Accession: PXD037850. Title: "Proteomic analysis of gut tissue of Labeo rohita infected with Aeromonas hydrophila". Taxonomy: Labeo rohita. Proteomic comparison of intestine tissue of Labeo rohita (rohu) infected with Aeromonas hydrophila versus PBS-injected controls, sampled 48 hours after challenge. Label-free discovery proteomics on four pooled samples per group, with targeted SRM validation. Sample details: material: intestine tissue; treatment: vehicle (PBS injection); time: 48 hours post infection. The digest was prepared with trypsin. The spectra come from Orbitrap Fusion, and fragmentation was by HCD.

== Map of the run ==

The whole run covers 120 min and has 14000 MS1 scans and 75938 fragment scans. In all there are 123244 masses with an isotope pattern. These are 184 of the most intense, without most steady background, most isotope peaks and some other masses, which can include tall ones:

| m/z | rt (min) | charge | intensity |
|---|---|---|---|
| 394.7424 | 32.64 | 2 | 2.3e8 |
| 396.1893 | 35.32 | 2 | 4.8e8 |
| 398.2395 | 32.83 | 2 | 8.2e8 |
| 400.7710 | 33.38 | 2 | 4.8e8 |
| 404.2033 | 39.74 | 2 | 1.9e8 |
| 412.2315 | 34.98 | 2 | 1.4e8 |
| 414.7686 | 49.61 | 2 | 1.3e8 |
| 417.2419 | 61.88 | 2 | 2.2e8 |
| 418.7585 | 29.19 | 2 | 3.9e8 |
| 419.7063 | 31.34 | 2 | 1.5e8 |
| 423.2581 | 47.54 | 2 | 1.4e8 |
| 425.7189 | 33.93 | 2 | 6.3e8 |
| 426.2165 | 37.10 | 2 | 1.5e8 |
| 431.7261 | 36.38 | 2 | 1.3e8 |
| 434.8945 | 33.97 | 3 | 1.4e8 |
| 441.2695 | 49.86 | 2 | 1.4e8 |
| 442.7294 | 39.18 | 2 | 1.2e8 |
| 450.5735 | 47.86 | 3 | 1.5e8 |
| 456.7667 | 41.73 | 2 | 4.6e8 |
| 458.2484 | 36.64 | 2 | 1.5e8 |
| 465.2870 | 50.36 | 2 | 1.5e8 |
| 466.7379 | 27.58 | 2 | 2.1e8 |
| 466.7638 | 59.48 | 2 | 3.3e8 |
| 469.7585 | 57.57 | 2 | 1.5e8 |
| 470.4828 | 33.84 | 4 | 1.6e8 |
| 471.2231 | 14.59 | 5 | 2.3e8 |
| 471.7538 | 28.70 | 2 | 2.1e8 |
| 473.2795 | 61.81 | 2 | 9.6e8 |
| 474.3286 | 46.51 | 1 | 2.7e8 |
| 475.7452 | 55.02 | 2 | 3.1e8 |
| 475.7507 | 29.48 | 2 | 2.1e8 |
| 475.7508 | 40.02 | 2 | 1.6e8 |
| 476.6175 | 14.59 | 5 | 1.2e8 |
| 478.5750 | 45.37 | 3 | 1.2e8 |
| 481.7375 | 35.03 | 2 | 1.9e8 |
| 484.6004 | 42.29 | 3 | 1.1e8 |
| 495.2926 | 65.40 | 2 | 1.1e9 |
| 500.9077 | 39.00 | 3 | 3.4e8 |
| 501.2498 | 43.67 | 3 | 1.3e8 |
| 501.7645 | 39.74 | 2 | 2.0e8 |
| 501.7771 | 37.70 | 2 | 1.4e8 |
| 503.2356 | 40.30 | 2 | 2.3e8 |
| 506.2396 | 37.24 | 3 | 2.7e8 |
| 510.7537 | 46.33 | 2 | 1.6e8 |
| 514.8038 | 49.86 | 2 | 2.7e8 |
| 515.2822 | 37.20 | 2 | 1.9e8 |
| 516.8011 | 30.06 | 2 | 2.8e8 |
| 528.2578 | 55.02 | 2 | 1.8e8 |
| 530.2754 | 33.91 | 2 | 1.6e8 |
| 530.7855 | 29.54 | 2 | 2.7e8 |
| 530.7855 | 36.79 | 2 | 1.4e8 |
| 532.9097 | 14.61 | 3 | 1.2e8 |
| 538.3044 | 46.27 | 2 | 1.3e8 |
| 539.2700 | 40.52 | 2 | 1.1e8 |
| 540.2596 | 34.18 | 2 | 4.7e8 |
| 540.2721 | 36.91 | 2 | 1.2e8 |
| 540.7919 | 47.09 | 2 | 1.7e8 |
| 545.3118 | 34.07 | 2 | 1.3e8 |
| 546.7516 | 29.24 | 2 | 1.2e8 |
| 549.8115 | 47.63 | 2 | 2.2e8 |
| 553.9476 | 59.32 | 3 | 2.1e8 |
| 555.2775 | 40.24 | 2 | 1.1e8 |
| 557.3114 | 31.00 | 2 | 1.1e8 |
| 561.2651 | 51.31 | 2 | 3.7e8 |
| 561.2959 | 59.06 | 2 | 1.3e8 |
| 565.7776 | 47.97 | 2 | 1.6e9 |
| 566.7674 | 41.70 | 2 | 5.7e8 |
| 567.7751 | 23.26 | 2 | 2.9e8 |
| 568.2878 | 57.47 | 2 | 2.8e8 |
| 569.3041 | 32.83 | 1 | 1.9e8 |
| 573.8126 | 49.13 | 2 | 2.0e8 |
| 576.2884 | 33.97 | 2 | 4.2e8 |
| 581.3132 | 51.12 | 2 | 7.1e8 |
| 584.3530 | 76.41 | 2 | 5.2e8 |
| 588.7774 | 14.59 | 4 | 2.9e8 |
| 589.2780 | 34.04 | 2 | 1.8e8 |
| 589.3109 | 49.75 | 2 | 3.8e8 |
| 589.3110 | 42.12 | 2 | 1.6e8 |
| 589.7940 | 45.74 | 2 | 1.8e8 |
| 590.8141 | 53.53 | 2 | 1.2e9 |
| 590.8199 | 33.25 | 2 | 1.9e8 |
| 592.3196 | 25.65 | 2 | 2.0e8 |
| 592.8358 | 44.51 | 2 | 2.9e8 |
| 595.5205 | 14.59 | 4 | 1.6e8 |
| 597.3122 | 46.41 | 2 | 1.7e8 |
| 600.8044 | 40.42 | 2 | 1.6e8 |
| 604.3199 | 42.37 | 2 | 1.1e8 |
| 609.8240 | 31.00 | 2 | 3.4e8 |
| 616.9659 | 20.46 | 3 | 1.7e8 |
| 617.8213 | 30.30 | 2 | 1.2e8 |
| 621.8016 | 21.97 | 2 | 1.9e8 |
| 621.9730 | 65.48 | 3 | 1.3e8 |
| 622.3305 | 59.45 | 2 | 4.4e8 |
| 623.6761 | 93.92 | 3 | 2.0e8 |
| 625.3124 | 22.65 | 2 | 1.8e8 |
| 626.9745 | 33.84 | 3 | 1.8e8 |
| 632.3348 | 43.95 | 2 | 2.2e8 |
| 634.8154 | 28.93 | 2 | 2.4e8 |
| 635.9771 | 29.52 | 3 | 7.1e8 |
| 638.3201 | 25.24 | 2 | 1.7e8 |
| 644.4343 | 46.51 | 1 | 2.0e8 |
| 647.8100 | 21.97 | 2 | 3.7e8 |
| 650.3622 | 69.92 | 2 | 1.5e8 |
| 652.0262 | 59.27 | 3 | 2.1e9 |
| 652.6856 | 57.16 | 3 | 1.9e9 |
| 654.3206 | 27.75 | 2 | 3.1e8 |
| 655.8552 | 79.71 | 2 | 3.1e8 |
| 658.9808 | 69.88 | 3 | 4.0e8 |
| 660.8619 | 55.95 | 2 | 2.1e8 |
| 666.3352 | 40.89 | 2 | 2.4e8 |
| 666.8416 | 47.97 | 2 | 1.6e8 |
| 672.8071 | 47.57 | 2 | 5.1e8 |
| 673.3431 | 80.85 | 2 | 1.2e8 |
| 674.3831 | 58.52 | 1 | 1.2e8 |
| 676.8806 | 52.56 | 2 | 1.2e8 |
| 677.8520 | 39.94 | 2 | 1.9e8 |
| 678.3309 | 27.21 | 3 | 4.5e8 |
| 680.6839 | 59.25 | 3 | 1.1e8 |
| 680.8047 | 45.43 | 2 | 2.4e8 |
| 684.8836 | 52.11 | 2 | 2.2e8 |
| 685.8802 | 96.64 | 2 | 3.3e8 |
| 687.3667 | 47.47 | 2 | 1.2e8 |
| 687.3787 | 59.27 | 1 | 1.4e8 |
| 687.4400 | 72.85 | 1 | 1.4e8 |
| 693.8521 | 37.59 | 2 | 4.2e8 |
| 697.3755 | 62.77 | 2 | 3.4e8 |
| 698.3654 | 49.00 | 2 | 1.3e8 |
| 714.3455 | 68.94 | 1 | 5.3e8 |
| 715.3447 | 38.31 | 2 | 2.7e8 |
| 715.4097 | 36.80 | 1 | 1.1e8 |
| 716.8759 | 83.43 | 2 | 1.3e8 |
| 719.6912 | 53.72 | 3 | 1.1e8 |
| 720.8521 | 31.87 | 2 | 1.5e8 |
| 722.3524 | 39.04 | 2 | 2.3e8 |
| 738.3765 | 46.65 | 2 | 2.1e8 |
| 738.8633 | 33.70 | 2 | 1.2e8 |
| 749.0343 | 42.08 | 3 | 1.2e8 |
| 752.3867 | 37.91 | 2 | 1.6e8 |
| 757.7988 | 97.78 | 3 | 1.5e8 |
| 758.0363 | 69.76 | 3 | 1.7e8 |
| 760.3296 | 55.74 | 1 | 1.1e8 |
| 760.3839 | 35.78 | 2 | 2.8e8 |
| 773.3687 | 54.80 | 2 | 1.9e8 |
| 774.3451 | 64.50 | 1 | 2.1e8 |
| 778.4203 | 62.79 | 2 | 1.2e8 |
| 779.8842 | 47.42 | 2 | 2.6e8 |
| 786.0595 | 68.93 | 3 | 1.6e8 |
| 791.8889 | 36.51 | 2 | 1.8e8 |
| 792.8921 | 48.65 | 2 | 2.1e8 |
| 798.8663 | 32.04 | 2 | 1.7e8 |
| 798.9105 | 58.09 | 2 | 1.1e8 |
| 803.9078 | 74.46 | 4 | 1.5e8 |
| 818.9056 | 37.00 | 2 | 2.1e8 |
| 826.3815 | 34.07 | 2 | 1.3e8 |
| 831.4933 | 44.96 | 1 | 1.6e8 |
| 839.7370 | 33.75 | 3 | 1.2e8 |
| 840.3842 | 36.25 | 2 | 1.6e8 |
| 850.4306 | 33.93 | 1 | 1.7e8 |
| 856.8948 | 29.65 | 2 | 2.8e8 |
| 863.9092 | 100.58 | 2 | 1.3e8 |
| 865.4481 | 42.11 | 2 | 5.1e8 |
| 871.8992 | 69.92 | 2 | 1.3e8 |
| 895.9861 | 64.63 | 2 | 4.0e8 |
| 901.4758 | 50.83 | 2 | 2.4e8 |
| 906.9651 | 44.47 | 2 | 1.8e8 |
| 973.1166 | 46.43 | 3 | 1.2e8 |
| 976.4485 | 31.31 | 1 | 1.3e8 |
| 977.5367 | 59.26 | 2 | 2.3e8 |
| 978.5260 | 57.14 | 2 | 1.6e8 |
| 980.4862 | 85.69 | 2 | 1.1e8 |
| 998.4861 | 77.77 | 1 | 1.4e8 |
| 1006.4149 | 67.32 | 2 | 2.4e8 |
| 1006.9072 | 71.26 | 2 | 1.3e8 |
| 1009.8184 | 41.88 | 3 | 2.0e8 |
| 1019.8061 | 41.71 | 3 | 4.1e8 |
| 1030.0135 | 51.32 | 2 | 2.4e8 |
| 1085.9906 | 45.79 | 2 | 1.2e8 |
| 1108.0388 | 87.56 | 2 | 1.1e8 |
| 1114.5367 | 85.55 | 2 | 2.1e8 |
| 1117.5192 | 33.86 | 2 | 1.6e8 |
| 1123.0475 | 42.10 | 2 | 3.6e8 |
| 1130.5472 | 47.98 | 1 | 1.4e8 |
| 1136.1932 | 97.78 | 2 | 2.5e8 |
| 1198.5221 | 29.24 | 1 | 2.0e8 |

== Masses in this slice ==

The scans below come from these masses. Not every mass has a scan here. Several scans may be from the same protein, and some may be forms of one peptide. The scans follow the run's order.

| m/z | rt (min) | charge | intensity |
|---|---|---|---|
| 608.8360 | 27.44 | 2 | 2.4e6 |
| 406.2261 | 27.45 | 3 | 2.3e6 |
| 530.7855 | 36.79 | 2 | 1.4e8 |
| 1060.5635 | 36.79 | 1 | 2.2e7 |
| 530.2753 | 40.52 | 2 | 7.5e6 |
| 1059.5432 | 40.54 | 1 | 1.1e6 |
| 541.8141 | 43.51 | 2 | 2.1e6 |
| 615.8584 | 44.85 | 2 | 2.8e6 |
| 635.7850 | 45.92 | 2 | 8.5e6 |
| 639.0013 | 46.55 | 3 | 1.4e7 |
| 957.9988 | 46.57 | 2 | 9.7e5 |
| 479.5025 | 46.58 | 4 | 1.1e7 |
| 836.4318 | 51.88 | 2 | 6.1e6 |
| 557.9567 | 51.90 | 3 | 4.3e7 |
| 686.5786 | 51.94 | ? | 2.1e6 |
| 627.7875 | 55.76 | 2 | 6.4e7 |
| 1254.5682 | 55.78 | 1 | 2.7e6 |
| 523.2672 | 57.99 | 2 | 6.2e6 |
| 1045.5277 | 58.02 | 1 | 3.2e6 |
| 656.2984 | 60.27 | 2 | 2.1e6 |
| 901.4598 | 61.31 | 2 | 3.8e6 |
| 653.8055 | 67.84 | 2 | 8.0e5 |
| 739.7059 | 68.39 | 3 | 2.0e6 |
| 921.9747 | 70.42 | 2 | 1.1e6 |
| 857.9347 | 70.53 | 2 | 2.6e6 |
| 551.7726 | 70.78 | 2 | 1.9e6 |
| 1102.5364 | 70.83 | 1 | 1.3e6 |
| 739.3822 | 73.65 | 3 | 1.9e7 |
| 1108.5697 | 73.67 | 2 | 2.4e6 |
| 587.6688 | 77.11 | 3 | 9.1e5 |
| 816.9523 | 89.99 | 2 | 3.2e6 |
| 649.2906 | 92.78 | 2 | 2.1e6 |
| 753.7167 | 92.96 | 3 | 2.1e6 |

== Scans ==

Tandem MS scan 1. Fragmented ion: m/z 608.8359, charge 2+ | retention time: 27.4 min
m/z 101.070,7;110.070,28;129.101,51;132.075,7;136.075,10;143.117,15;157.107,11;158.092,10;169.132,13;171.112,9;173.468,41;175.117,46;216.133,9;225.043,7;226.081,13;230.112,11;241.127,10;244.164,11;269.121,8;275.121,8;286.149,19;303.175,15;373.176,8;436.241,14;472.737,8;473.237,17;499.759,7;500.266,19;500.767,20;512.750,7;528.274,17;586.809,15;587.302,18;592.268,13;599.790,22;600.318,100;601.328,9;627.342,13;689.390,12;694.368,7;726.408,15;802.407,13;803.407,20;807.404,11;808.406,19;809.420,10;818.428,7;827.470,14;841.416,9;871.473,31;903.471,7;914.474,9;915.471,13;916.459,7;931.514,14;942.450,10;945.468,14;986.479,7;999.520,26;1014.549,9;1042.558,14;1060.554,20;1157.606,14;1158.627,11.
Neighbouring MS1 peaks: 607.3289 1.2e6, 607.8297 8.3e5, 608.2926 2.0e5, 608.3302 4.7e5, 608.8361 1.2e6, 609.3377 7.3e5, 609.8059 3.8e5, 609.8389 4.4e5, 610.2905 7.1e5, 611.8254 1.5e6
Suggested sequence: REIEVVTSQR
Confidence: 99%
What each peak is: 101.070 imm Q; 157.107 y(1)-H2O; 158.092 y(1)-NH3; 175.117 y(1); 269.121 b(2)-NH3; 286.149 b(2); 303.175 y(2); 373.176 y(3)-NH3; 528.274 b(4); 600.318 parent-NH3^2+; 627.342 b(5); 689.390 y(6); 726.408 b(6); 818.428 y(7); 931.514 y(8); 1060.554 y(9)

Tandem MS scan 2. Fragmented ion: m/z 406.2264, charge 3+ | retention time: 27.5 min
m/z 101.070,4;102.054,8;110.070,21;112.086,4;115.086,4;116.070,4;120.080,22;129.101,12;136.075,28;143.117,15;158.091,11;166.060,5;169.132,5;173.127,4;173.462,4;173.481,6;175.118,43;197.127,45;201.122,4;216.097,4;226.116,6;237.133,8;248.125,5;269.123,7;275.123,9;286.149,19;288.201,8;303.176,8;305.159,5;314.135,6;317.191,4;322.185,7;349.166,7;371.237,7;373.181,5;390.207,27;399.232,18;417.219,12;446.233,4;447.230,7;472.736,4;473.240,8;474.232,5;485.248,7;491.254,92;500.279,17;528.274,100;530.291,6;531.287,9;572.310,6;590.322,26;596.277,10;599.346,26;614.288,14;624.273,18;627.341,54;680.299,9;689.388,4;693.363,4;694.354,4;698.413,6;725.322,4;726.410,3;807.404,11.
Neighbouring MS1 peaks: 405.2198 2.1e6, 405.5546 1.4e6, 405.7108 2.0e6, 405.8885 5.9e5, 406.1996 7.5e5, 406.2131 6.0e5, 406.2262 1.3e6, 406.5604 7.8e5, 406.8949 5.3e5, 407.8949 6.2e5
The same neutral mass as scan 1, in a different charge state and at about the same time. The peaks in common include that scan's b(2), b(4), b(5), b(6), y(1), y(2) and y(6).
Suggested sequence: REIEVVTSQR
Confidence: 99%
What each peak is: 101.070 imm Q; 102.054 imm E; 112.086 imm R-NH3; 158.091 y(1)-NH3; 173.127 VT-CO internal; 175.118 y(1); 201.122 VT internal; 216.097 SQ internal; 269.123 b(2)-NH3; 286.149 b(2); 303.176 y(2); 371.237 a(3); 373.181 y(3)-NH3; 390.207 y(3); 399.232 b(3); 473.240 y(4)-H2O; 474.232 y(4)-NH3; 491.254 y(4); 500.279 a(4); 528.274 b(4); 572.310 y(5)-H2O; 590.322 y(5); 599.346 a(5); 627.341 b(5); 689.388 y(6); 698.413 a(6); 726.410 b(6)

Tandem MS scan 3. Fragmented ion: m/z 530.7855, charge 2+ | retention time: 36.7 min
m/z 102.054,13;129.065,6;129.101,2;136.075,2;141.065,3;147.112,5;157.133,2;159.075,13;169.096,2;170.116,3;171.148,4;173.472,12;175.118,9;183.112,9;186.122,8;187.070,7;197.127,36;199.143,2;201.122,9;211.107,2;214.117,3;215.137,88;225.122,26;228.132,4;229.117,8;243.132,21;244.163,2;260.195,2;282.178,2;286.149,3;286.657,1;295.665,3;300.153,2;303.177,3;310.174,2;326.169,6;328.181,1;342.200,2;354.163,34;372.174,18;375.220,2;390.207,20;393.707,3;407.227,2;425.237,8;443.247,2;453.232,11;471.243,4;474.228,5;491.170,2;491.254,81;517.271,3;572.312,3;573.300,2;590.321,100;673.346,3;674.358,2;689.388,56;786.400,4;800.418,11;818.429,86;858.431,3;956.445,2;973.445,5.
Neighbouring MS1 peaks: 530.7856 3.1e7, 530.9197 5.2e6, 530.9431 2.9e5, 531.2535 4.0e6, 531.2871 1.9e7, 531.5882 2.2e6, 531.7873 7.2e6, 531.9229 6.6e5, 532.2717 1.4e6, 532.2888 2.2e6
Against scan 1, this peptide measures about 156.10 Da lighter. The peaks in common include that scan's y(1), y(2), y(6) and y(7). Moved by the same mass: scan 1's b(4) to 372.174 (b(3) here), b(5) to 471.243 (b(4) here).
Suggested sequence: EIEVVTSQR
Confidence: 99%
What each peak is: 102.054 a(1); 171.148 VV-CO internal; 175.118 y(1); 183.112 VT-H2O internal; 199.143 VV internal; 201.122 VT internal; 211.107 EV-H2O internal; 215.137 a(2); 225.122 b(2)-H2O; 229.117 EV internal; 243.132 b(2); 286.149 y(2)-NH3; 286.657 y(5)-H2O^2+; 295.665 y(5)^2+; 303.177 y(2); 342.200 IEV internal; 354.163 b(3)-H2O; 372.174 b(3); 390.207 y(3); 443.247 a(4); 453.232 b(4)-H2O; 471.243 b(4); 474.228 y(4)-NH3; 491.254 y(4); 572.312 y(5)-H2O; 573.300 y(5)-NH3; 590.321 y(5); 689.388 y(6); 800.418 y(7)-H2O; 818.429 y(7)

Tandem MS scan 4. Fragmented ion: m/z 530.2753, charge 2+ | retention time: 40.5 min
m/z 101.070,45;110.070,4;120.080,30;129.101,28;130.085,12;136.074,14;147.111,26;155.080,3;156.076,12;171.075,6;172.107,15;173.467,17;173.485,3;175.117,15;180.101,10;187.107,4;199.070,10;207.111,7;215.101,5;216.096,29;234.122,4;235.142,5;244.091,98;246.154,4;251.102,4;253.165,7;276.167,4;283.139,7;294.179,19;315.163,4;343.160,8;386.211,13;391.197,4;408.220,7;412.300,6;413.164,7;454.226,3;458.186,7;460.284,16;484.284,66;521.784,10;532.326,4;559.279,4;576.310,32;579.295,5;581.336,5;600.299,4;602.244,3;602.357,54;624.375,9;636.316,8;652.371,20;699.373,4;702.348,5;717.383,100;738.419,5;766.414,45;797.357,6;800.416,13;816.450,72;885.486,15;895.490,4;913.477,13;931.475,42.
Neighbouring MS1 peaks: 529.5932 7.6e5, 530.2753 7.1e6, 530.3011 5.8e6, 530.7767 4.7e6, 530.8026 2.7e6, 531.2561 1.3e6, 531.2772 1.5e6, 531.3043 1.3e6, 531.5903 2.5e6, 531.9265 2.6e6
Suggested sequence: (cam)-ADVDAATLAR
Confidence: 85%
Not ruled out: anything else [15%]
What each peak is: 101.070 a(1); 175.117 y(1); 187.107 DV-CO internal; 215.101 DV internal; 216.096 a(2); 244.091 b(2); 246.154 y(2); 315.163 a(3); 343.160 b(3); 458.186 b(4); 460.284 y(4); 602.357 y(6); 699.373 y(7)-H2O; 717.383 y(7); 816.450 y(8); 931.475 y(9)

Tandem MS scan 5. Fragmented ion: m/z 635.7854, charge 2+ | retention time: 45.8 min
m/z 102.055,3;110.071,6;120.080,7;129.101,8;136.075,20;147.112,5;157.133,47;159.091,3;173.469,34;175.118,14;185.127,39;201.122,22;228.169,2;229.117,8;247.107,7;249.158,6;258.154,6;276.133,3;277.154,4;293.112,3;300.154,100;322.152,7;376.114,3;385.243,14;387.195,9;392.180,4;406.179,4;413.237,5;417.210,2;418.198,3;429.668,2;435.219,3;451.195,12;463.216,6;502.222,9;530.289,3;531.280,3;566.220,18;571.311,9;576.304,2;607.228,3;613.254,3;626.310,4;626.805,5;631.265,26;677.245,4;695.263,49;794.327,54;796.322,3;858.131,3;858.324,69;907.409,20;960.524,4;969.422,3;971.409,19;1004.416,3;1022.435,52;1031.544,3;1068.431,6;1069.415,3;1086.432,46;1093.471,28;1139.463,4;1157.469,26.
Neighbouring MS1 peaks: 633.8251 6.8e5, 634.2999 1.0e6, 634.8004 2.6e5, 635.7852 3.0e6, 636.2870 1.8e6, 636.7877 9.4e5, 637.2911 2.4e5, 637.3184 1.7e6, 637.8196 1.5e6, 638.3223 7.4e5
Suggested sequence: IADLYEDEM(ox)R
Confidence: 99%
What each peak is: 102.055 imm E; 136.075 imm Y; 157.133 a(2); 175.118 y(1); 185.127 b(2); 201.122 DL-CO internal; 229.117 DL internal; 249.158 LY-CO internal; 258.154 y(2)-CH4SO; 277.154 LY internal; 293.112 YE internal; 300.154 b(3); 322.152 y(2); 385.243 a(4); 387.195 y(3)-CH4SO; 392.180 DLY internal; 413.237 b(4); 429.668 y(6)^2+; 451.195 y(3); 463.216 ADLY internal; 502.222 y(4)-CH4SO; 566.220 y(4); 576.304 b(5); 631.265 y(5)-CH4SO; 695.263 y(5); 794.327 y(6)-CH4SO; 858.324 y(6); 907.409 y(7)-CH4SO; 971.409 y(7); 1022.435 y(8)-CH4SO; 1068.431 y(8)-H2O; 1069.415 y(8)-NH3; 1086.432 y(8); 1093.471 y(9)-CH4SO; 1139.463 y(9)-H2O; 1157.469 y(9)

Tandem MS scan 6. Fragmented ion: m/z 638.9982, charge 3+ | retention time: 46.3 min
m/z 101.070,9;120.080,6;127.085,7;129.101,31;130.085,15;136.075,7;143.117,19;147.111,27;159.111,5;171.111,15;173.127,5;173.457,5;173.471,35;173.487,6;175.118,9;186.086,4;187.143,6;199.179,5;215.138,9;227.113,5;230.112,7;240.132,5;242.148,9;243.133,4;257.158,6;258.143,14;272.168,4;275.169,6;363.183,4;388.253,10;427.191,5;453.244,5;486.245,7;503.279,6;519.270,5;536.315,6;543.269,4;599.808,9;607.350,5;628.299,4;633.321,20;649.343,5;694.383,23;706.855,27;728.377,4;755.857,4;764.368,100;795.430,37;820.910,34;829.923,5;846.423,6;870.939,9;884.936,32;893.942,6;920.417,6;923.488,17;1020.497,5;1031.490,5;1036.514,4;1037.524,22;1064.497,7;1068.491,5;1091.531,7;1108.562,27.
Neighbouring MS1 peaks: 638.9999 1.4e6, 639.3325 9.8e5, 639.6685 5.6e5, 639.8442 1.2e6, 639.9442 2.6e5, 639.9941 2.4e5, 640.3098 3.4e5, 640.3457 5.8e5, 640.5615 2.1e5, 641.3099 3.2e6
Suggested sequence: SRVEVERDNLVDDLQK
Confidence: 99%
What each peak is: 101.070 imm Q; 129.101 y(1)-H2O; 130.085 y(1)-NH3; 147.111 y(1); 227.113 b(2)-NH3; 242.148 LQ internal; 257.158 y(2)-H2O; 258.143 y(2)-NH3; 275.169 y(2); 388.253 y(3); 486.245 b(8)^2+; 503.279 y(4); 543.269 b(9)^2+; 599.808 b(10)^2+; 633.321 parent-NH3^3+; 649.343 b(11)^2+; 706.855 b(12)^2+; 755.857 b(13)-NH3^2+; 764.368 b(13)^2+; 820.910 b(14)^2+; 884.936 b(15)^2+; 1068.491 b(9)-NH3

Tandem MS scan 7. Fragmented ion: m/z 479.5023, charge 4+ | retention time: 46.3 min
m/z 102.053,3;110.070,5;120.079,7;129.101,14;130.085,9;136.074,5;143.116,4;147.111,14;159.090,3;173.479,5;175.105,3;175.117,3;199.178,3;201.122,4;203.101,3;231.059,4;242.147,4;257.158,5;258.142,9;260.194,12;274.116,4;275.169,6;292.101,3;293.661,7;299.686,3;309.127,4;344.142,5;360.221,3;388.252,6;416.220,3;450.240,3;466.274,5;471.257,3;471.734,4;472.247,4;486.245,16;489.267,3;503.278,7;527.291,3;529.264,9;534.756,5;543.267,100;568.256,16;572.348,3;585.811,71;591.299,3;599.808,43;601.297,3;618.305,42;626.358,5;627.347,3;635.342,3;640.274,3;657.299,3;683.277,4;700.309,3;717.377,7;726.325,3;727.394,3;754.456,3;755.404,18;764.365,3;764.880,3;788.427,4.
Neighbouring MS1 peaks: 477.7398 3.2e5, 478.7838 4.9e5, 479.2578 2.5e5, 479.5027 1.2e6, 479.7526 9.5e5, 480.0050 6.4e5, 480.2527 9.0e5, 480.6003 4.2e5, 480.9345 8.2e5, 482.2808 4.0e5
Same neutral mass as scan 6, in a different charge state and at about the same time. Recurring here: that scan's b(8)^2+, b(9)^2+, b(10)^2+, b(13)^2+, y(1), y(2), y(3) and y(4).
Suggested sequence: SRVEVERDNLVDDLQK
Confidence: 99%
What each peak is: 102.053 imm E; 129.101 y(1)-H2O; 130.085 y(1)-NH3; 147.111 y(1); 231.059 DD internal; 242.147 LQ internal; 257.158 y(2)-H2O; 258.142 y(2)-NH3; 275.169 y(2); 344.142 DDL internal; 388.252 y(3); 472.247 b(4); 486.245 b(8)^2+; 503.278 y(4); 534.756 b(9)-NH3^2+; 543.267 b(9)^2+; 591.299 b(10)-NH3^2+; 599.808 b(10)^2+; 618.305 y(5); 717.377 y(6); 764.365 b(13)^2+

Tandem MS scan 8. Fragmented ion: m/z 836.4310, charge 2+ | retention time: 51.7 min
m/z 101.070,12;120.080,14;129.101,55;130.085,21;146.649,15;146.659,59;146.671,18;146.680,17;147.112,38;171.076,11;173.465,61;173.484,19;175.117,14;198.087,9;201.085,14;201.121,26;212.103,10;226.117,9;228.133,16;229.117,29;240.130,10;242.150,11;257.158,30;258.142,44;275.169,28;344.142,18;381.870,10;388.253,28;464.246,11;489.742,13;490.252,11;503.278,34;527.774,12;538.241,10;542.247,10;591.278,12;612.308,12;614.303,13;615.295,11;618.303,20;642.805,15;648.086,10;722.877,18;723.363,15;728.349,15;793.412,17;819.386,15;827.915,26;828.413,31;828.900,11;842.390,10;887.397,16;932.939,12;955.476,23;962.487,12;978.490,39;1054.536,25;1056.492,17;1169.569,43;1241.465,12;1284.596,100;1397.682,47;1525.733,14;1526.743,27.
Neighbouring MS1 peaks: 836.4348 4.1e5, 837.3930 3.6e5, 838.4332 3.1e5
Relative to scan 6, this peptide measures about 243.13 Da lighter. Recurring here: scan 6's y(1), y(2), y(3) and y(4). Shifted by that mass, divided by the ion's charge: scan 6's b(11)^2+ to 527.774 (b(9)^2+ here), b(13)^2+ to 642.805 (b(11)^2+ here).
Suggested sequence: VEVERDNLVDDLQK
Confidence: 99%
What each peak is: 101.070 imm Q; 129.101 y(1)-H2O; 130.085 y(1)-NH3; 147.112 y(1); 201.121 a(2); 228.133 NL internal; 229.117 b(2); 242.150 LQ internal; 257.158 y(2)-H2O; 258.142 y(2)-NH3; 275.169 y(2); 344.142 DDL internal; 388.253 y(3); 503.278 y(4); 527.774 b(9)^2+; 618.303 y(5); 642.805 b(11)^2+; 728.349 b(6); 827.915 parent-NH3^2+; 828.413 parent-NH3^2+ 13C; 842.390 b(7); 955.476 b(8); 1054.536 b(9); 1169.569 b(10); 1284.596 b(11); 1397.682 b(12); 1525.733 b(13)

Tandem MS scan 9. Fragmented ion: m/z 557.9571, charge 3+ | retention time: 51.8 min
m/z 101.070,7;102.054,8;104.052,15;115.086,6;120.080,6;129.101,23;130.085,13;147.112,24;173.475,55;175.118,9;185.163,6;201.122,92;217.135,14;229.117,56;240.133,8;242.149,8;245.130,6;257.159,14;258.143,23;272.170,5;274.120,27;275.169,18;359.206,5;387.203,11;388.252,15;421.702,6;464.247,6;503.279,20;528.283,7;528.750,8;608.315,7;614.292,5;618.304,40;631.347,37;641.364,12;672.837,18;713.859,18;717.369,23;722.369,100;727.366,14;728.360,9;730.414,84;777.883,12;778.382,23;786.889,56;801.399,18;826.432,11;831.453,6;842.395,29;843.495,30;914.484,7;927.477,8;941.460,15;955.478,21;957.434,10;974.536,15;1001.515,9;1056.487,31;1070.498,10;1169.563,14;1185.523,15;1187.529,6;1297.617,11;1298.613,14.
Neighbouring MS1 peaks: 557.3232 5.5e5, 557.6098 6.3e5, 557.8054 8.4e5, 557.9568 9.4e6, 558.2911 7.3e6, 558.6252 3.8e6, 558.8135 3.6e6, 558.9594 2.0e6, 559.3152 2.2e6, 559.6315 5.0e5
Same neutral mass as scan 8, in a different charge state and at about the same time. Recurring here: scan 8's b(7), b(8), b(10), y(1), y(2), y(3), y(4) and y(5).
Suggested sequence: VEVERDNLVDDLQK
Confidence: 99%
What each peak is: 101.070 imm Q; 102.054 imm E; 129.101 y(1)-H2O; 130.085 y(1)-NH3; 147.112 y(1); 201.122 a(2); 229.117 b(2); 242.149 LQ internal; 257.159 y(2)-H2O; 258.143 y(2)-NH3; 275.169 y(2); 388.252 y(3); 421.702 b(7)^2+; 503.279 y(4); 608.315 y(10)^2+; 618.304 y(5); 672.837 y(11)^2+; 713.859 y(12)-NH3^2+; 717.369 y(6); 722.369 y(12)^2+; 777.883 y(13)-H2O^2+; 778.382 y(13)-NH3^2+; 786.889 y(13)^2+; 842.395 b(7); 927.477 y(8)-NH3; 955.478 b(8); 1169.563 b(10)

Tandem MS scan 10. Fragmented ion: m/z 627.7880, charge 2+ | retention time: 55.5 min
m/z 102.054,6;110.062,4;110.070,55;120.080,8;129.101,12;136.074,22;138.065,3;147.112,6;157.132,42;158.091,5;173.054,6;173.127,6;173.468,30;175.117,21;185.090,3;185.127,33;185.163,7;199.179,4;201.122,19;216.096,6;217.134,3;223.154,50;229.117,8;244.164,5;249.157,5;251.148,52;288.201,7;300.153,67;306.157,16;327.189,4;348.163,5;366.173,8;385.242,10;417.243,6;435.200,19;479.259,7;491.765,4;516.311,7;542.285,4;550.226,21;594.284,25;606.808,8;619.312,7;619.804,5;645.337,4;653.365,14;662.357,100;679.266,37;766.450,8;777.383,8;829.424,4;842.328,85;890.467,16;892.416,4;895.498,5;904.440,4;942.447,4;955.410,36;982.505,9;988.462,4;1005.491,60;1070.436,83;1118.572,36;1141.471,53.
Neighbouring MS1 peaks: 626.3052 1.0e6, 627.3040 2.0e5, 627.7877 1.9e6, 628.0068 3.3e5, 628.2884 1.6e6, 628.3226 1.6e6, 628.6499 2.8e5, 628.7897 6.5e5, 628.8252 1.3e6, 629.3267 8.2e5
Relative to scan 5, the neutral mass is about 15.99 Da lighter. The peaks in common include scan 5's b(2), b(3) and y(1). Shifted by that mass: that scan's y(2) to 306.157, y(3) to 435.200, y(4) to 550.226, y(5) to 679.266, y(6) to 842.328.
Suggested sequence: IADLYEDEMR
Confidence: 99%
What each peak is: 102.054 imm E; 136.074 imm Y; 157.132 a(2); 158.091 y(1)-NH3; 175.117 y(1); 185.127 b(2); 201.122 DL-CO internal; 229.117 DL internal; 300.153 b(3); 306.157 y(2); 435.200 y(3); 550.226 y(4); 679.266 y(5); 842.328 y(6); 955.410 y(7); 1070.436 y(8); 1141.471 y(9)
Another precursor seems to contribute: HLDLDPNLYR (2+), giving 251.148 b(2); 366.173 b(3); 479.259 b(4); 594.284 b(5); 662.357 y(5); 777.383 y(6); 890.467 y(7); 1005.491 y(8); 1118.572 y(9)

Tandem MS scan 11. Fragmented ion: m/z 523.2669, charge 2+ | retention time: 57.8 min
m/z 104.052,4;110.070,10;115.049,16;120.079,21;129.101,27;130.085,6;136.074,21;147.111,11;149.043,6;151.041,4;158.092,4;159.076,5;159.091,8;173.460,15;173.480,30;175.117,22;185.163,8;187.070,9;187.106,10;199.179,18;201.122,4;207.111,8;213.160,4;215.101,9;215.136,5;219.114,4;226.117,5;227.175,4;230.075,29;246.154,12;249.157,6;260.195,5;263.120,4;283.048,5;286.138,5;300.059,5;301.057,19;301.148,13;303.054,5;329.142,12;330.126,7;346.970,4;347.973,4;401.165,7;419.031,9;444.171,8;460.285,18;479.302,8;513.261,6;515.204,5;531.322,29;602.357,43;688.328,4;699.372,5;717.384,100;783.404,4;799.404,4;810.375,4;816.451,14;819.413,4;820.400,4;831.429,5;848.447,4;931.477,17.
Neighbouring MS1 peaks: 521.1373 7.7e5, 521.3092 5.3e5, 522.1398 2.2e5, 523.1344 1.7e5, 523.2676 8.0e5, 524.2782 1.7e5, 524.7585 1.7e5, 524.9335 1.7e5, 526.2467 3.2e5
Compared with scan 4, the neutral mass is about 14.02 Da lighter. Recurring here: scan 4's y(1), y(2), y(4), y(6), y(7), y(8) and y(9). Shifted by that mass: that scan's b(2) to 230.075, b(3) to 329.142, b(4) to 444.171.
Suggested sequence: (carb)-ADVDAATLAR
Confidence: 90%
What each peak is: 115.049 b(1); 158.092 y(1)-NH3; 159.076 DA-CO internal; 175.117 y(1); 187.070 DA internal; 187.106 DV-CO internal; 215.101 DV internal; 215.136 TL internal; 230.075 b(2); 246.154 y(2); 286.138 VDA internal; 301.148 a(3); 329.142 b(3); 330.126 DVD internal; 401.165 DVDA internal; 444.171 b(4); 460.285 y(4); 515.204 b(5); 531.322 y(5); 602.357 y(6); 699.372 y(7)-H2O; 717.384 y(7); 816.451 y(8); 931.477 y(9)

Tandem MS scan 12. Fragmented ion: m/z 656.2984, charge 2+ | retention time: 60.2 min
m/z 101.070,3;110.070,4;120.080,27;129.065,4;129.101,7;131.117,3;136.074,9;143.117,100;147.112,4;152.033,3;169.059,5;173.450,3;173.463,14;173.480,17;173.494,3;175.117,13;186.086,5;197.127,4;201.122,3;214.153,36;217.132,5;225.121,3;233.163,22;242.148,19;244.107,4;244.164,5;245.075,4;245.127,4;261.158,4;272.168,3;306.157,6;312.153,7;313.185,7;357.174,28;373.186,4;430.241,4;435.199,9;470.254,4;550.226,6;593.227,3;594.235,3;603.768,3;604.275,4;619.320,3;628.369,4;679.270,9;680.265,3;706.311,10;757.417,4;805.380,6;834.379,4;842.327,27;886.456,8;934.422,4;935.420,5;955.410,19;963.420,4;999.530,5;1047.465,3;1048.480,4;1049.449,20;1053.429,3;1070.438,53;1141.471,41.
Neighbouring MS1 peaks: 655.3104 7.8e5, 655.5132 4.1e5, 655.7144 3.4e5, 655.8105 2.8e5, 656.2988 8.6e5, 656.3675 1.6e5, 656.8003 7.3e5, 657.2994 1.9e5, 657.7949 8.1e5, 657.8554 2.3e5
Relative to scan 10, this peptide measures about 57.02 Da heavier. The peaks in common include scan 10's y(2), y(3), y(4), y(5), y(6), y(7), y(8) and y(9). Moved by the same mass: that scan's b(2) to 242.148, b(3) to 357.174.
Suggested sequence: (cam)-IADLYEDEMR
Confidence: 65%
Not ruled out: anything else [35%]
What each peak is: 136.074 imm Y; 143.117 a(1); 175.117 y(1); 214.153 a(2); 242.148 b(2); 245.075 ED internal; 306.157 y(2); 357.174 b(3); 435.199 y(3); 470.254 b(4); 550.226 y(4); 679.270 y(5); 842.327 y(6); 955.410 y(7); 1070.438 y(8); 1141.471 y(9)

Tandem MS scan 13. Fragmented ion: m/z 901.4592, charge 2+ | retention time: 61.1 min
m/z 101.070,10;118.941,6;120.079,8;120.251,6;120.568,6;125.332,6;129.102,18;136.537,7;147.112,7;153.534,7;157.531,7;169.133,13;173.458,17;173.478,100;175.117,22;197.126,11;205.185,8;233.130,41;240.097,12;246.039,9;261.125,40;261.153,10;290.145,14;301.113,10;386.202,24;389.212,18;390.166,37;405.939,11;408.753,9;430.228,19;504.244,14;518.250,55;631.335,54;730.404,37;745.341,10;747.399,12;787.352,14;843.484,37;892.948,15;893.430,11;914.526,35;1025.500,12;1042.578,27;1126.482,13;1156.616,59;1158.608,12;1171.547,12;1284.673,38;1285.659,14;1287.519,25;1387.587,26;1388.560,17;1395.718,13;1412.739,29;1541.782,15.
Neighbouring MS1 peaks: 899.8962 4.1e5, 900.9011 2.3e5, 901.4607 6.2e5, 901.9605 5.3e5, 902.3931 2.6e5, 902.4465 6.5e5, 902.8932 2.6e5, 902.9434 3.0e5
Suggested sequence: M(ox)LEQQNQALVIEVDR
Confidence: 99%
What each peak is: 101.070 imm Q; 175.117 y(1); 197.126 b(2)-CH4SO; 233.130 a(2); 261.125 b(2); 290.145 y(2); 389.212 y(3); 390.166 b(3); 518.250 y(4); 631.335 y(5); 730.404 y(6); 843.484 y(7); 892.948 parent-NH3^2+; 914.526 y(8); 1042.578 y(9); 1156.616 y(10); 1395.718 y(12)-NH3; 1412.739 y(12); 1541.782 y(13)

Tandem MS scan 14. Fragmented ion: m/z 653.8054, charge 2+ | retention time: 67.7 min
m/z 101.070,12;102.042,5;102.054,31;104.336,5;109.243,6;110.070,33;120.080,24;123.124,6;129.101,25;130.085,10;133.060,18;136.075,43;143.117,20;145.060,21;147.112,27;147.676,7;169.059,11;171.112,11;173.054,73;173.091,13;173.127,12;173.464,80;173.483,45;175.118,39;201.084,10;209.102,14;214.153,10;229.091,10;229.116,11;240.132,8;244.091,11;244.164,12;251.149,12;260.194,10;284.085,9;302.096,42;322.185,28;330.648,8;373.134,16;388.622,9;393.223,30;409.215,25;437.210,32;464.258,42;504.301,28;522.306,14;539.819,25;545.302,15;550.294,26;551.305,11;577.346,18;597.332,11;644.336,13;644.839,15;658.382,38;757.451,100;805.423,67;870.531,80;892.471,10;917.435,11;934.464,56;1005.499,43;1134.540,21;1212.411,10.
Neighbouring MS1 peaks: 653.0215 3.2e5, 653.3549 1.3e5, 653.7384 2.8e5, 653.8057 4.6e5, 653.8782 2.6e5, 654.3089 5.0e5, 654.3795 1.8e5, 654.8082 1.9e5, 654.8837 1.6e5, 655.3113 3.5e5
Suggested sequence: (carb)-EEAENNLAAFR
Confidence: 90%
What each peak is: 102.054 imm E; 120.080 imm F; 145.060 a(1); 173.054 b(1); 175.118 y(1); 284.085 b(2)-H2O; 302.096 b(2); 322.185 y(2); 373.134 b(3); 393.223 y(3); 464.258 y(4); 577.346 y(5); 805.423 y(7); 917.435 y(8)-NH3; 934.464 y(8); 1005.499 y(9); 1134.540 y(10)

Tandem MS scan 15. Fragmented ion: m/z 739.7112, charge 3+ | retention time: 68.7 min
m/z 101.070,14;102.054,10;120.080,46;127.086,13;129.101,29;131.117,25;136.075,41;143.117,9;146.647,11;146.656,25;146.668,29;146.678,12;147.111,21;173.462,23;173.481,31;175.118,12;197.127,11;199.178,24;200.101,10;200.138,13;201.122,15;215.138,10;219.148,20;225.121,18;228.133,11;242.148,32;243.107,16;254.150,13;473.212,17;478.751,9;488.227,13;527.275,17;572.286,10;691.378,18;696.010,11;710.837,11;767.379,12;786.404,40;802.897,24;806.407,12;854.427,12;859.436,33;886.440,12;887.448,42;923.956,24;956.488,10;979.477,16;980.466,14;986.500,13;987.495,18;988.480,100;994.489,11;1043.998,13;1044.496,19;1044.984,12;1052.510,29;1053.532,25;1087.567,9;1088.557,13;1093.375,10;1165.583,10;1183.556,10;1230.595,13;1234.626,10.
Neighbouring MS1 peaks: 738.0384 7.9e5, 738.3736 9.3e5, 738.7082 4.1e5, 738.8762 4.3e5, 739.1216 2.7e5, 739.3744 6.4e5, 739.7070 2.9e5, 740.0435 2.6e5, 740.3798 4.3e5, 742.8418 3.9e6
Suggested sequence: LQEEIALREEAEN(deam)NLAAFR
Confidence: 95%
What each peak is: 101.070 imm Q; 102.054 imm E; 120.080 imm F; 175.118 y(1); 225.121 b(2)-NH3; 242.148 b(2); 691.378 y(6); 710.837 y(12)^2+; 767.379 y(13)^2+; 802.897 y(14)^2+; 806.407 y(7); 859.436 y(15)^2+; 923.956 y(16)^2+; 979.477 y(17)-H2O^2+; 988.480 y(17)^2+; 1043.998 y(18)-NH3^2+; 1044.496 y(18)-NH3^2+ 13C; 1052.510 y(18)^2+

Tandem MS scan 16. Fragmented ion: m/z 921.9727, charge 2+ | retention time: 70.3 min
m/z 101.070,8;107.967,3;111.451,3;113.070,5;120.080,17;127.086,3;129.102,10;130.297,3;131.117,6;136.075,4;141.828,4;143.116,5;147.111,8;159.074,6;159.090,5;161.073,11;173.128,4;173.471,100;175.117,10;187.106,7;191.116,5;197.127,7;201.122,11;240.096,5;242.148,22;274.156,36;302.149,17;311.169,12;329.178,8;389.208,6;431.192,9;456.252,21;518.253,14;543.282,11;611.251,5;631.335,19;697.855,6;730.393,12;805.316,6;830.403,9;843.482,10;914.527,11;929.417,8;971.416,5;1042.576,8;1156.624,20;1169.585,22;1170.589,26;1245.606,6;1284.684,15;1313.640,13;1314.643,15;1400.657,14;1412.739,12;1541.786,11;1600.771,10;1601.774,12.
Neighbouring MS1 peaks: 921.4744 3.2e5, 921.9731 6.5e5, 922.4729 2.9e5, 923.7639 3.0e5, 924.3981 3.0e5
Relative to scan 13, the neutral mass is about 41.03 Da heavier. Shared peaks include scan 13's y(5), y(6), y(7), y(8), y(9), y(10), y(12) and y(13). Shifted by that mass: that scan's b(2) to 302.149, b(3) to 431.192.
Suggested sequence: (cam)-MLEQQNQALVIEVDR
Confidence: 65%
Not ruled out: anything else [35%]
What each peak is: 101.070 imm Q; 161.073 a(1); 175.117 y(1); 274.156 a(2); 302.149 b(2); 389.208 y(3); 431.192 b(3); 518.253 y(4); 631.335 y(5); 697.855 y(12)-H2O^2+; 730.393 y(6); 843.482 y(7); 914.527 y(8); 929.417 b(7); 1042.576 y(9); 1156.624 y(10); 1284.684 y(11); 1412.739 y(12); 1541.786 y(13)

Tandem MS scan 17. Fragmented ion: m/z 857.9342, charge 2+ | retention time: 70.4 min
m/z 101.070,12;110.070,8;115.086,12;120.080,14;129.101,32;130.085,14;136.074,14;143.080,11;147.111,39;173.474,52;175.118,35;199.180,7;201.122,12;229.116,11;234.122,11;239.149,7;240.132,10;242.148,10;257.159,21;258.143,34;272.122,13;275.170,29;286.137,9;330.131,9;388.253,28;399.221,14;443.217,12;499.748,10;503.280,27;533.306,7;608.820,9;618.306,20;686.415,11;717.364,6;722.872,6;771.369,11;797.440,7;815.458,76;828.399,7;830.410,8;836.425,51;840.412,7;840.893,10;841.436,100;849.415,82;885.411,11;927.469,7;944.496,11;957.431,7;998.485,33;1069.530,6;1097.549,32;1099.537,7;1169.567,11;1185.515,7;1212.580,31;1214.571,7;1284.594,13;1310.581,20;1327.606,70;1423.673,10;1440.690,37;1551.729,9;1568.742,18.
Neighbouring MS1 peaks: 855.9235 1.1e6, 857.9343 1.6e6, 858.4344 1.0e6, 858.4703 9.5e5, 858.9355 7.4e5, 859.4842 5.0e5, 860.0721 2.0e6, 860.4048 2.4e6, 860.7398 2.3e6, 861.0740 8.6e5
Compared with scan 9, this peptide measures about 43.00 Da heavier. Recurring here: scan 9's y(1), y(2), y(3), y(4) and y(5). Moved by the same mass: scan 9's b(2) to 272.122, b(7) to 885.411, b(8) to 998.485, b(10) to 1212.580.
Suggested sequence: (carb)-VEVERDNLVDDLQK
Confidence: 85%
Not ruled out: anything else [15%]
What each peak is: 101.070 imm Q; 115.086 a(1); 129.101 y(1)-H2O; 130.085 y(1)-NH3; 143.080 b(1); 147.111 y(1); 201.122 EV-CO internal; 229.116 EV internal; 242.148 LQ internal; 257.159 y(2)-H2O; 258.143 y(2)-NH3; 272.122 b(2); 275.170 y(2); 388.253 y(3); 499.748 b(8)^2+; 503.280 y(4); 618.306 y(5); 849.415 parent-NH3^2+; 885.411 b(7); 927.469 y(8)-NH3; 944.496 y(8); 998.485 b(8); 1097.549 b(9); 1212.580 b(10); 1310.581 b(11)-NH3; 1327.606 b(11); 1423.673 b(12)-NH3; 1440.690 b(12); 1551.729 b(13)-NH3; 1568.742 b(13)

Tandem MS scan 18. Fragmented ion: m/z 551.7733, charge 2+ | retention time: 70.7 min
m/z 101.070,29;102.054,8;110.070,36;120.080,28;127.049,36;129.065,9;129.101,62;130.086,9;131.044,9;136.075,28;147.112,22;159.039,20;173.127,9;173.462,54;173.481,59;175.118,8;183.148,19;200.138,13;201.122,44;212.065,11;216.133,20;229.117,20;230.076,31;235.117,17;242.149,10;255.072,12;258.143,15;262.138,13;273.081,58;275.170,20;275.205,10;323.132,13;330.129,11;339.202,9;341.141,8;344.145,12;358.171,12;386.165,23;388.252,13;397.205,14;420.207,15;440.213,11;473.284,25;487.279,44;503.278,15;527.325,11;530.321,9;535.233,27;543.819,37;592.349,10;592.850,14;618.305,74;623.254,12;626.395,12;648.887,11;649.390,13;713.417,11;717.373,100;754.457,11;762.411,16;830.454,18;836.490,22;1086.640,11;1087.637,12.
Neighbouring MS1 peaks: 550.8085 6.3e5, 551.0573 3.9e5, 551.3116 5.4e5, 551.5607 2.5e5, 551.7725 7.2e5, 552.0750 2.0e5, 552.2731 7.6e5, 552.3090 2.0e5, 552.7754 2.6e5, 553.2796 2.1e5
Compared with scan 17, this peptide measures about 612.32 Da lighter. Recurring here: that scan's y(1), y(2), y(3), y(4) and y(5). Shifted by that mass: scan 17's b(7) to 273.081 (b(2) here), b(8) to 386.165 (b(3) here).
Suggested sequence: (carb)-DNLVDDLQK
Confidence: 85%
Not ruled out: anything else [15%]
What each peak is: 101.070 imm Q; 129.101 y(1)-H2O; 130.086 y(1)-NH3; 131.044 a(1); 147.112 y(1); 159.039 b(1); 255.072 b(2)-H2O; 258.143 y(2)-NH3; 273.081 b(2); 275.170 y(2); 330.129 VDD internal; 344.145 DDL internal; 358.171 a(3); 386.165 b(3); 388.252 y(3); 503.278 y(4); 618.305 y(5); 717.373 y(6); 830.454 y(7)

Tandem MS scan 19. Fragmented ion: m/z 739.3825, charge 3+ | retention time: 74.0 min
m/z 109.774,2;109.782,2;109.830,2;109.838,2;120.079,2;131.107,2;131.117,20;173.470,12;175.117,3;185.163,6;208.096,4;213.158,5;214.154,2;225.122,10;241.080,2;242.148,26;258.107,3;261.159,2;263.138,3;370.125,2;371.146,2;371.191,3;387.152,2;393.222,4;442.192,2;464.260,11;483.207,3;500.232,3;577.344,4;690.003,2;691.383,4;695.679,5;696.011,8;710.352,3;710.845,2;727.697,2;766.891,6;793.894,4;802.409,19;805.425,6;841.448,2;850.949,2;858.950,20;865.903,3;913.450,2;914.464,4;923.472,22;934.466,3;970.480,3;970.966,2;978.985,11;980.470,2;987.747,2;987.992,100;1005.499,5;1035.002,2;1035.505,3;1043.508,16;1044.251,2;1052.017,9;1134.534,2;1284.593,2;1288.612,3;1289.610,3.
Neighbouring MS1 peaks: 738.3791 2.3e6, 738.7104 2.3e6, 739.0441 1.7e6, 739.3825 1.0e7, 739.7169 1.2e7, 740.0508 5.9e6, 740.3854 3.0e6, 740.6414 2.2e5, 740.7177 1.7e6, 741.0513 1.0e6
Compared with scan 15, this peptide measures about 0.99 Da lighter. Shared peaks include that scan's b(2), y(1) and y(6). Shifted by that mass, divided by the ion's charge: scan 15's y(7) to 805.425, y(12)^2+ to 710.352, y(13)^2+ to 766.891, y(14)^2+ to 802.409, y(15)^2+ to 858.950.
Suggested sequence: LQEEIALREEAENNLAAFR
Confidence: 99%
What each peak is: 120.079 imm F; 175.117 y(1); 214.154 a(2); 225.122 b(2)-NH3; 242.148 b(2); 258.107 QE internal; 371.191 b(3); 387.152 QEE internal; 393.222 y(3); 464.260 y(4); 483.207 b(4)-NH3; 500.232 b(4); 577.344 y(5); 691.383 y(6); 710.352 y(12)^2+; 766.891 y(13)^2+; 793.894 y(14)-NH3^2+; 802.409 y(14)^2+; 805.425 y(7); 858.950 y(15)^2+; 914.464 y(16)-H2O^2+; 923.472 y(16)^2+; 934.466 y(8); 978.985 y(17)-H2O^2+; 987.992 y(17)^2+; 1005.499 y(9); 1043.508 y(18)-NH3^2+; 1052.017 y(18)^2+

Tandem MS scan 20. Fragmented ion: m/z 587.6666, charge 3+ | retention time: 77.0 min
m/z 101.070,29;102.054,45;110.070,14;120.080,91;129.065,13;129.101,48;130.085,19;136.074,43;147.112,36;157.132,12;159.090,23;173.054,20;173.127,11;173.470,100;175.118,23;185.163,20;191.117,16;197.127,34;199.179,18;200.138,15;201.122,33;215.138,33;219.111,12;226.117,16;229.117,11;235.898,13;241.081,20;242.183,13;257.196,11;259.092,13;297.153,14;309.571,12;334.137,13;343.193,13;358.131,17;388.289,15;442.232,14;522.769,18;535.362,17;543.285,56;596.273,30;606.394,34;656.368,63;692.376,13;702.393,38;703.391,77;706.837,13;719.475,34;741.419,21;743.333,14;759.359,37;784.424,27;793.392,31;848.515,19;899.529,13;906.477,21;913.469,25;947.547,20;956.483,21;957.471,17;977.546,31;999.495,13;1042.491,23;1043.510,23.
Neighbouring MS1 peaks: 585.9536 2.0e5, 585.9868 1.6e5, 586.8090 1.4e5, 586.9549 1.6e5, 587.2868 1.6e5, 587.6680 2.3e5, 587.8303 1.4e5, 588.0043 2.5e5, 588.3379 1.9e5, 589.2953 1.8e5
Suggested sequence: (carb)-RIETLQEEIAFLKK
Confidence: 85%
Not ruled out: anything else [15%]
What each peak is: 101.070 imm Q; 102.054 imm E; 120.080 imm F; 129.101 y(1)-H2O; 130.085 y(1)-NH3; 147.112 y(1); 257.196 y(2)-H2O; 343.193 TLQ internal; 388.289 y(3); 535.362 y(4); 543.285 b(4); 606.394 y(5); 656.368 b(5); 719.475 y(6); 784.424 b(6); 848.515 y(7); 913.469 b(7)

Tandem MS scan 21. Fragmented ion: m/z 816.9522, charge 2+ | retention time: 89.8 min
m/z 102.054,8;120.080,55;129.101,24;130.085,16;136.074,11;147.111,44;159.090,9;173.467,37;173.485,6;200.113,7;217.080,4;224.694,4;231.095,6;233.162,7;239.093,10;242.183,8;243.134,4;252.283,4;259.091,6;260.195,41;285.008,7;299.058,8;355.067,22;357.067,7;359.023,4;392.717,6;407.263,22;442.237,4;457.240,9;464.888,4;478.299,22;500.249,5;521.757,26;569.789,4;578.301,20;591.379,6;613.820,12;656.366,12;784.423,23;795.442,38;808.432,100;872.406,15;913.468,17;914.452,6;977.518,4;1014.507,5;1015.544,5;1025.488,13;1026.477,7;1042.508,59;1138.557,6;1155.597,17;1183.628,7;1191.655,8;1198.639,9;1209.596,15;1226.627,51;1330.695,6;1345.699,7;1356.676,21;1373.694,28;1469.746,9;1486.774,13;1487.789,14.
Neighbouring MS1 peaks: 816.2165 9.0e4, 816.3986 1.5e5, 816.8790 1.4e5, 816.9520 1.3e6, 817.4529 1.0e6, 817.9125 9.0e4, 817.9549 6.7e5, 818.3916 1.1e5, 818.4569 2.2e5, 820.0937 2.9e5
Suggested sequence: (carb)-RIETLQEEIAFLK
Confidence: 30%
Not ruled out: anything else [70%]
What each peak is: 102.054 imm E; 120.080 imm F; 129.101 y(1)-H2O; 130.085 y(1)-NH3; 147.111 y(1); 200.113 b(1); 231.095 ET internal; 242.183 y(2)-H2O; 243.134 IE internal; 259.091 EE internal; 260.195 y(2); 392.717 b(6)^2+; 407.263 y(3); 442.237 b(3); 457.240 b(7)^2+; 478.299 y(4); 521.757 b(8)^2+; 569.789 b(9)-NH3^2+; 578.301 b(9)^2+; 591.379 y(5); 613.820 b(10)^2+; 656.366 b(5); 784.423 b(6); 808.432 parent-NH3^2+; 913.468 b(7); 977.518 y(8); 1014.507 a(8); 1025.488 b(8)-NH3; 1042.508 b(8); 1138.557 b(9)-NH3; 1155.597 b(9); 1191.655 y(10); 1198.639 a(10); 1209.596 b(10)-NH3; 1226.627 b(10); 1345.699 a(11); 1356.676 b(11)-NH3; 1373.694 b(11); 1469.746 b(12)-NH3; 1486.774 b(12); 1487.789 b(12) 13C

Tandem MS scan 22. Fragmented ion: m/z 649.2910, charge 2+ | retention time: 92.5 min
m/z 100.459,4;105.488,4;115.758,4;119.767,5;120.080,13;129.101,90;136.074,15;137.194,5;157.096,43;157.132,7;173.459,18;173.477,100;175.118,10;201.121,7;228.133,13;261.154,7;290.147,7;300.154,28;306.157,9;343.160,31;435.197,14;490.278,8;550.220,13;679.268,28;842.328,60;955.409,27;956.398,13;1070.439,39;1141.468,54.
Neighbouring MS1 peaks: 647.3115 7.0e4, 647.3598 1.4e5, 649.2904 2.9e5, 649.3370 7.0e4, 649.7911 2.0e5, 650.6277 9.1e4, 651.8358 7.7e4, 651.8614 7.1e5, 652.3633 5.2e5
Relative to scan 10, this peptide measures about 43.01 Da heavier. The peaks in common include that scan's y(2), y(3), y(4), y(5), y(6), y(7), y(8) and y(9). Shifted by that mass: that scan's b(2) to 228.133, b(3) to 343.160.
Suggested sequence: (carb)-IADLYEDEMR
Confidence: 80%
Not ruled out: anything else [20%]
What each peak is: 129.101 a(1); 136.074 imm Y; 157.096 b(1); 175.118 y(1); 228.133 b(2); 300.154 ADL internal; 306.157 y(2); 343.160 b(3); 435.197 y(3); 550.220 y(4); 679.268 y(5); 842.328 y(6); 955.409 y(7); 1070.439 y(8); 1141.468 y(9)

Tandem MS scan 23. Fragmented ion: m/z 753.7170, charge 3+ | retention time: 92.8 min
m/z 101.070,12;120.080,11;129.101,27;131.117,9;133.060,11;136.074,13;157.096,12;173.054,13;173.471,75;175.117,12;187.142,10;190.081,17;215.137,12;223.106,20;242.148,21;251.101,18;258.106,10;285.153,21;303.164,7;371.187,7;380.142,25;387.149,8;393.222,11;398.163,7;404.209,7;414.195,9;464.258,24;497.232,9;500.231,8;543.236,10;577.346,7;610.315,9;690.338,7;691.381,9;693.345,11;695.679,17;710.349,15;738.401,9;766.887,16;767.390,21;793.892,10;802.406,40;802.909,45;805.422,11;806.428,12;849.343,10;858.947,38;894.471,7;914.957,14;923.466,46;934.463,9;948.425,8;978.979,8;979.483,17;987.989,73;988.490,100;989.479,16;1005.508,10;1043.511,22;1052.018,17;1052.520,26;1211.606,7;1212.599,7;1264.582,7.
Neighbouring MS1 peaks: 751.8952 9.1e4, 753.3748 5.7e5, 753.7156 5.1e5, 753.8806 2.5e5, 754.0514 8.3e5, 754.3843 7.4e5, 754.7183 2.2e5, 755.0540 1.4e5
Relative to scan 19, the neutral mass is about 43.00 Da heavier. Recurring here: that scan's y(9), y(12)^2+, y(13)^2+, y(14)^2+, y(15)^2+, y(16)^2+, y(17)^2+ and y(18)^2+. Moved by the same mass: scan 19's b(2) to 285.153, b(3) to 414.195, b(4) to 543.236.
Suggested sequence: (carb)-LQEEIALREEAENNLAAFR
Confidence: 85%
Not ruled out: anything else [15%]
What each peak is: 101.070 imm Q; 120.080 imm F; 129.101 a(1); 157.096 b(1); 175.117 y(1); 258.106 QE internal; 285.153 b(2); 387.149 QEE internal; 393.222 y(3); 414.195 b(3); 464.258 y(4); 500.231 QEEI internal; 543.236 b(4); 577.346 y(5); 691.381 y(6); 710.349 y(12)^2+; 766.887 y(13)^2+; 767.390 y(13)^2+ 13C; 793.892 y(14)-NH3^2+; 802.406 y(14)^2+; 802.909 y(14)^2+ 13C; 805.422 y(7); 806.428 y(7) 13C; 858.947 y(15)^2+; 914.957 y(16)-NH3^2+; 923.466 y(16)^2+; 934.463 y(8); 978.979 y(17)-H2O^2+; 979.483 y(17)-NH3^2+; 987.989 y(17)^2+; 988.490 y(17)^2+ 13C; 1005.508 y(9); 1043.511 y(18)-NH3^2+; 1052.018 y(18)^2+; 1052.520 y(18)^2+ 13C

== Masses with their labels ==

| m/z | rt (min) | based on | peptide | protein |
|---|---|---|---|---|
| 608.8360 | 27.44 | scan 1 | REIEVVTSQR | Desmin (A0ABQ8MKH9) |
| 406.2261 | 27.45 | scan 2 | REIEVVTSQR | Desmin (A0ABQ8MKH9) |
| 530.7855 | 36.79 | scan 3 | EIEVVTSQR | Desmin (A0ABQ8MKH9) |
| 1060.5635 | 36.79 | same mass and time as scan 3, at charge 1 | EIEVVTSQR | Desmin (A0ABQ8MKH9) |
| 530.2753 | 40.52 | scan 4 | (cam)-ADVDAATLAR | Desmin (A0ABQ8MKH9) |
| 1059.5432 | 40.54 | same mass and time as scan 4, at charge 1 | (cam)-ADVDAATLAR | Desmin (A0ABQ8MKH9) |
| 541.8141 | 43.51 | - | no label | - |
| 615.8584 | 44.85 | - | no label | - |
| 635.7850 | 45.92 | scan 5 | IADLYEDEM(ox)R | Desmin (A0ABQ8MKH9) |
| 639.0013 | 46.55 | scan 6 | SRVEVERDNLVDDLQK | Desmin (A0ABQ8MKH9) |
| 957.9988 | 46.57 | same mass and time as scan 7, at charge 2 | SRVEVERDNLVDDLQK | Desmin (A0ABQ8MKH9) |
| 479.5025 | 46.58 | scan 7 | SRVEVERDNLVDDLQK | Desmin (A0ABQ8MKH9) |
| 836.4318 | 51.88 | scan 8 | VEVERDNLVDDLQK | Desmin (A0ABQ8MKH9) |
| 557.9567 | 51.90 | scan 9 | VEVERDNLVDDLQK | Desmin (A0ABQ8MKH9) |
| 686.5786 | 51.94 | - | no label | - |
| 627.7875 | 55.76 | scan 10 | IADLYEDEMR | Desmin (A0ABQ8MKH9) |
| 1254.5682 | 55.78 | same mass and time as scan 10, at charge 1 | IADLYEDEMR | Desmin (A0ABQ8MKH9) |
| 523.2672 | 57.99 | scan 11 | (carb)-ADVDAATLAR | Desmin (A0ABQ8MKH9) |
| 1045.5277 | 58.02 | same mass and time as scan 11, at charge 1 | (carb)-ADVDAATLAR | Desmin (A0ABQ8MKH9) |
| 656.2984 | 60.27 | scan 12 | (cam)-IADLYEDEMR (uncertain) | Desmin (A0ABQ8MKH9), if the peptide is right |
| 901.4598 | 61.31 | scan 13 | M(ox)LEQQNQALVIEVDR | Desmin (A0ABQ8MKH9) |
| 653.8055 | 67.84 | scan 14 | (carb)-EEAENNLAAFR | Desmin (A0ABQ8MKH9) |
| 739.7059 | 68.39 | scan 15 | LQEEIALREEAEN(deam)NLAAFR | Desmin (A0ABQ8MKH9) |
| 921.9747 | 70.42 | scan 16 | (cam)-MLEQQNQALVIEVDR (uncertain) | Desmin (A0ABQ8MKH9), if the peptide is right |
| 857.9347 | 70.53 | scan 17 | (carb)-VEVERDNLVDDLQK | Desmin (A0ABQ8MKH9) |
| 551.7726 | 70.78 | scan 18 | (carb)-DNLVDDLQK | Desmin (A0ABQ8MKH9) |
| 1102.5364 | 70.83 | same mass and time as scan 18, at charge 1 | (carb)-DNLVDDLQK | Desmin (A0ABQ8MKH9) |
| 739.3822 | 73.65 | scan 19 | LQEEIALREEAENNLAAFR | Desmin (A0ABQ8MKH9) |
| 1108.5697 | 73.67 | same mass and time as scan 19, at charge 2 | LQEEIALREEAENNLAAFR | Desmin (A0ABQ8MKH9) |
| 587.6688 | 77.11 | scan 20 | (carb)-RIETLQEEIAFLKK | Desmin (A0ABQ8MKH9) |
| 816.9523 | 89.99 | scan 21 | (carb)-RIETLQEEIAFLK (only a guess) | Desmin (A0ABQ8MKH9), if the peptide is right |
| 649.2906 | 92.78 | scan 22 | (carb)-IADLYEDEMR (uncertain) | Desmin (A0ABQ8MKH9), if the peptide is right |
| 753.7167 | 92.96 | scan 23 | (carb)-LQEEIALREEAENNLAAFR | Desmin (A0ABQ8MKH9) |

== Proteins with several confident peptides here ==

- Scans 1, 2, 3, 4, 5, 6, 7, 8, 9, 10, 11, 13, 14, 15, 17, 18, 19, 20 and 23: 11 peptides of Desmin (H4Q32_011882, A0ABQ8MKH9). These scans cover residues 129-143, 152-161, 165-190, 195-223 and 229-242 of its 504 residues. Scans 12, 16, 21 and 22 may belong here too.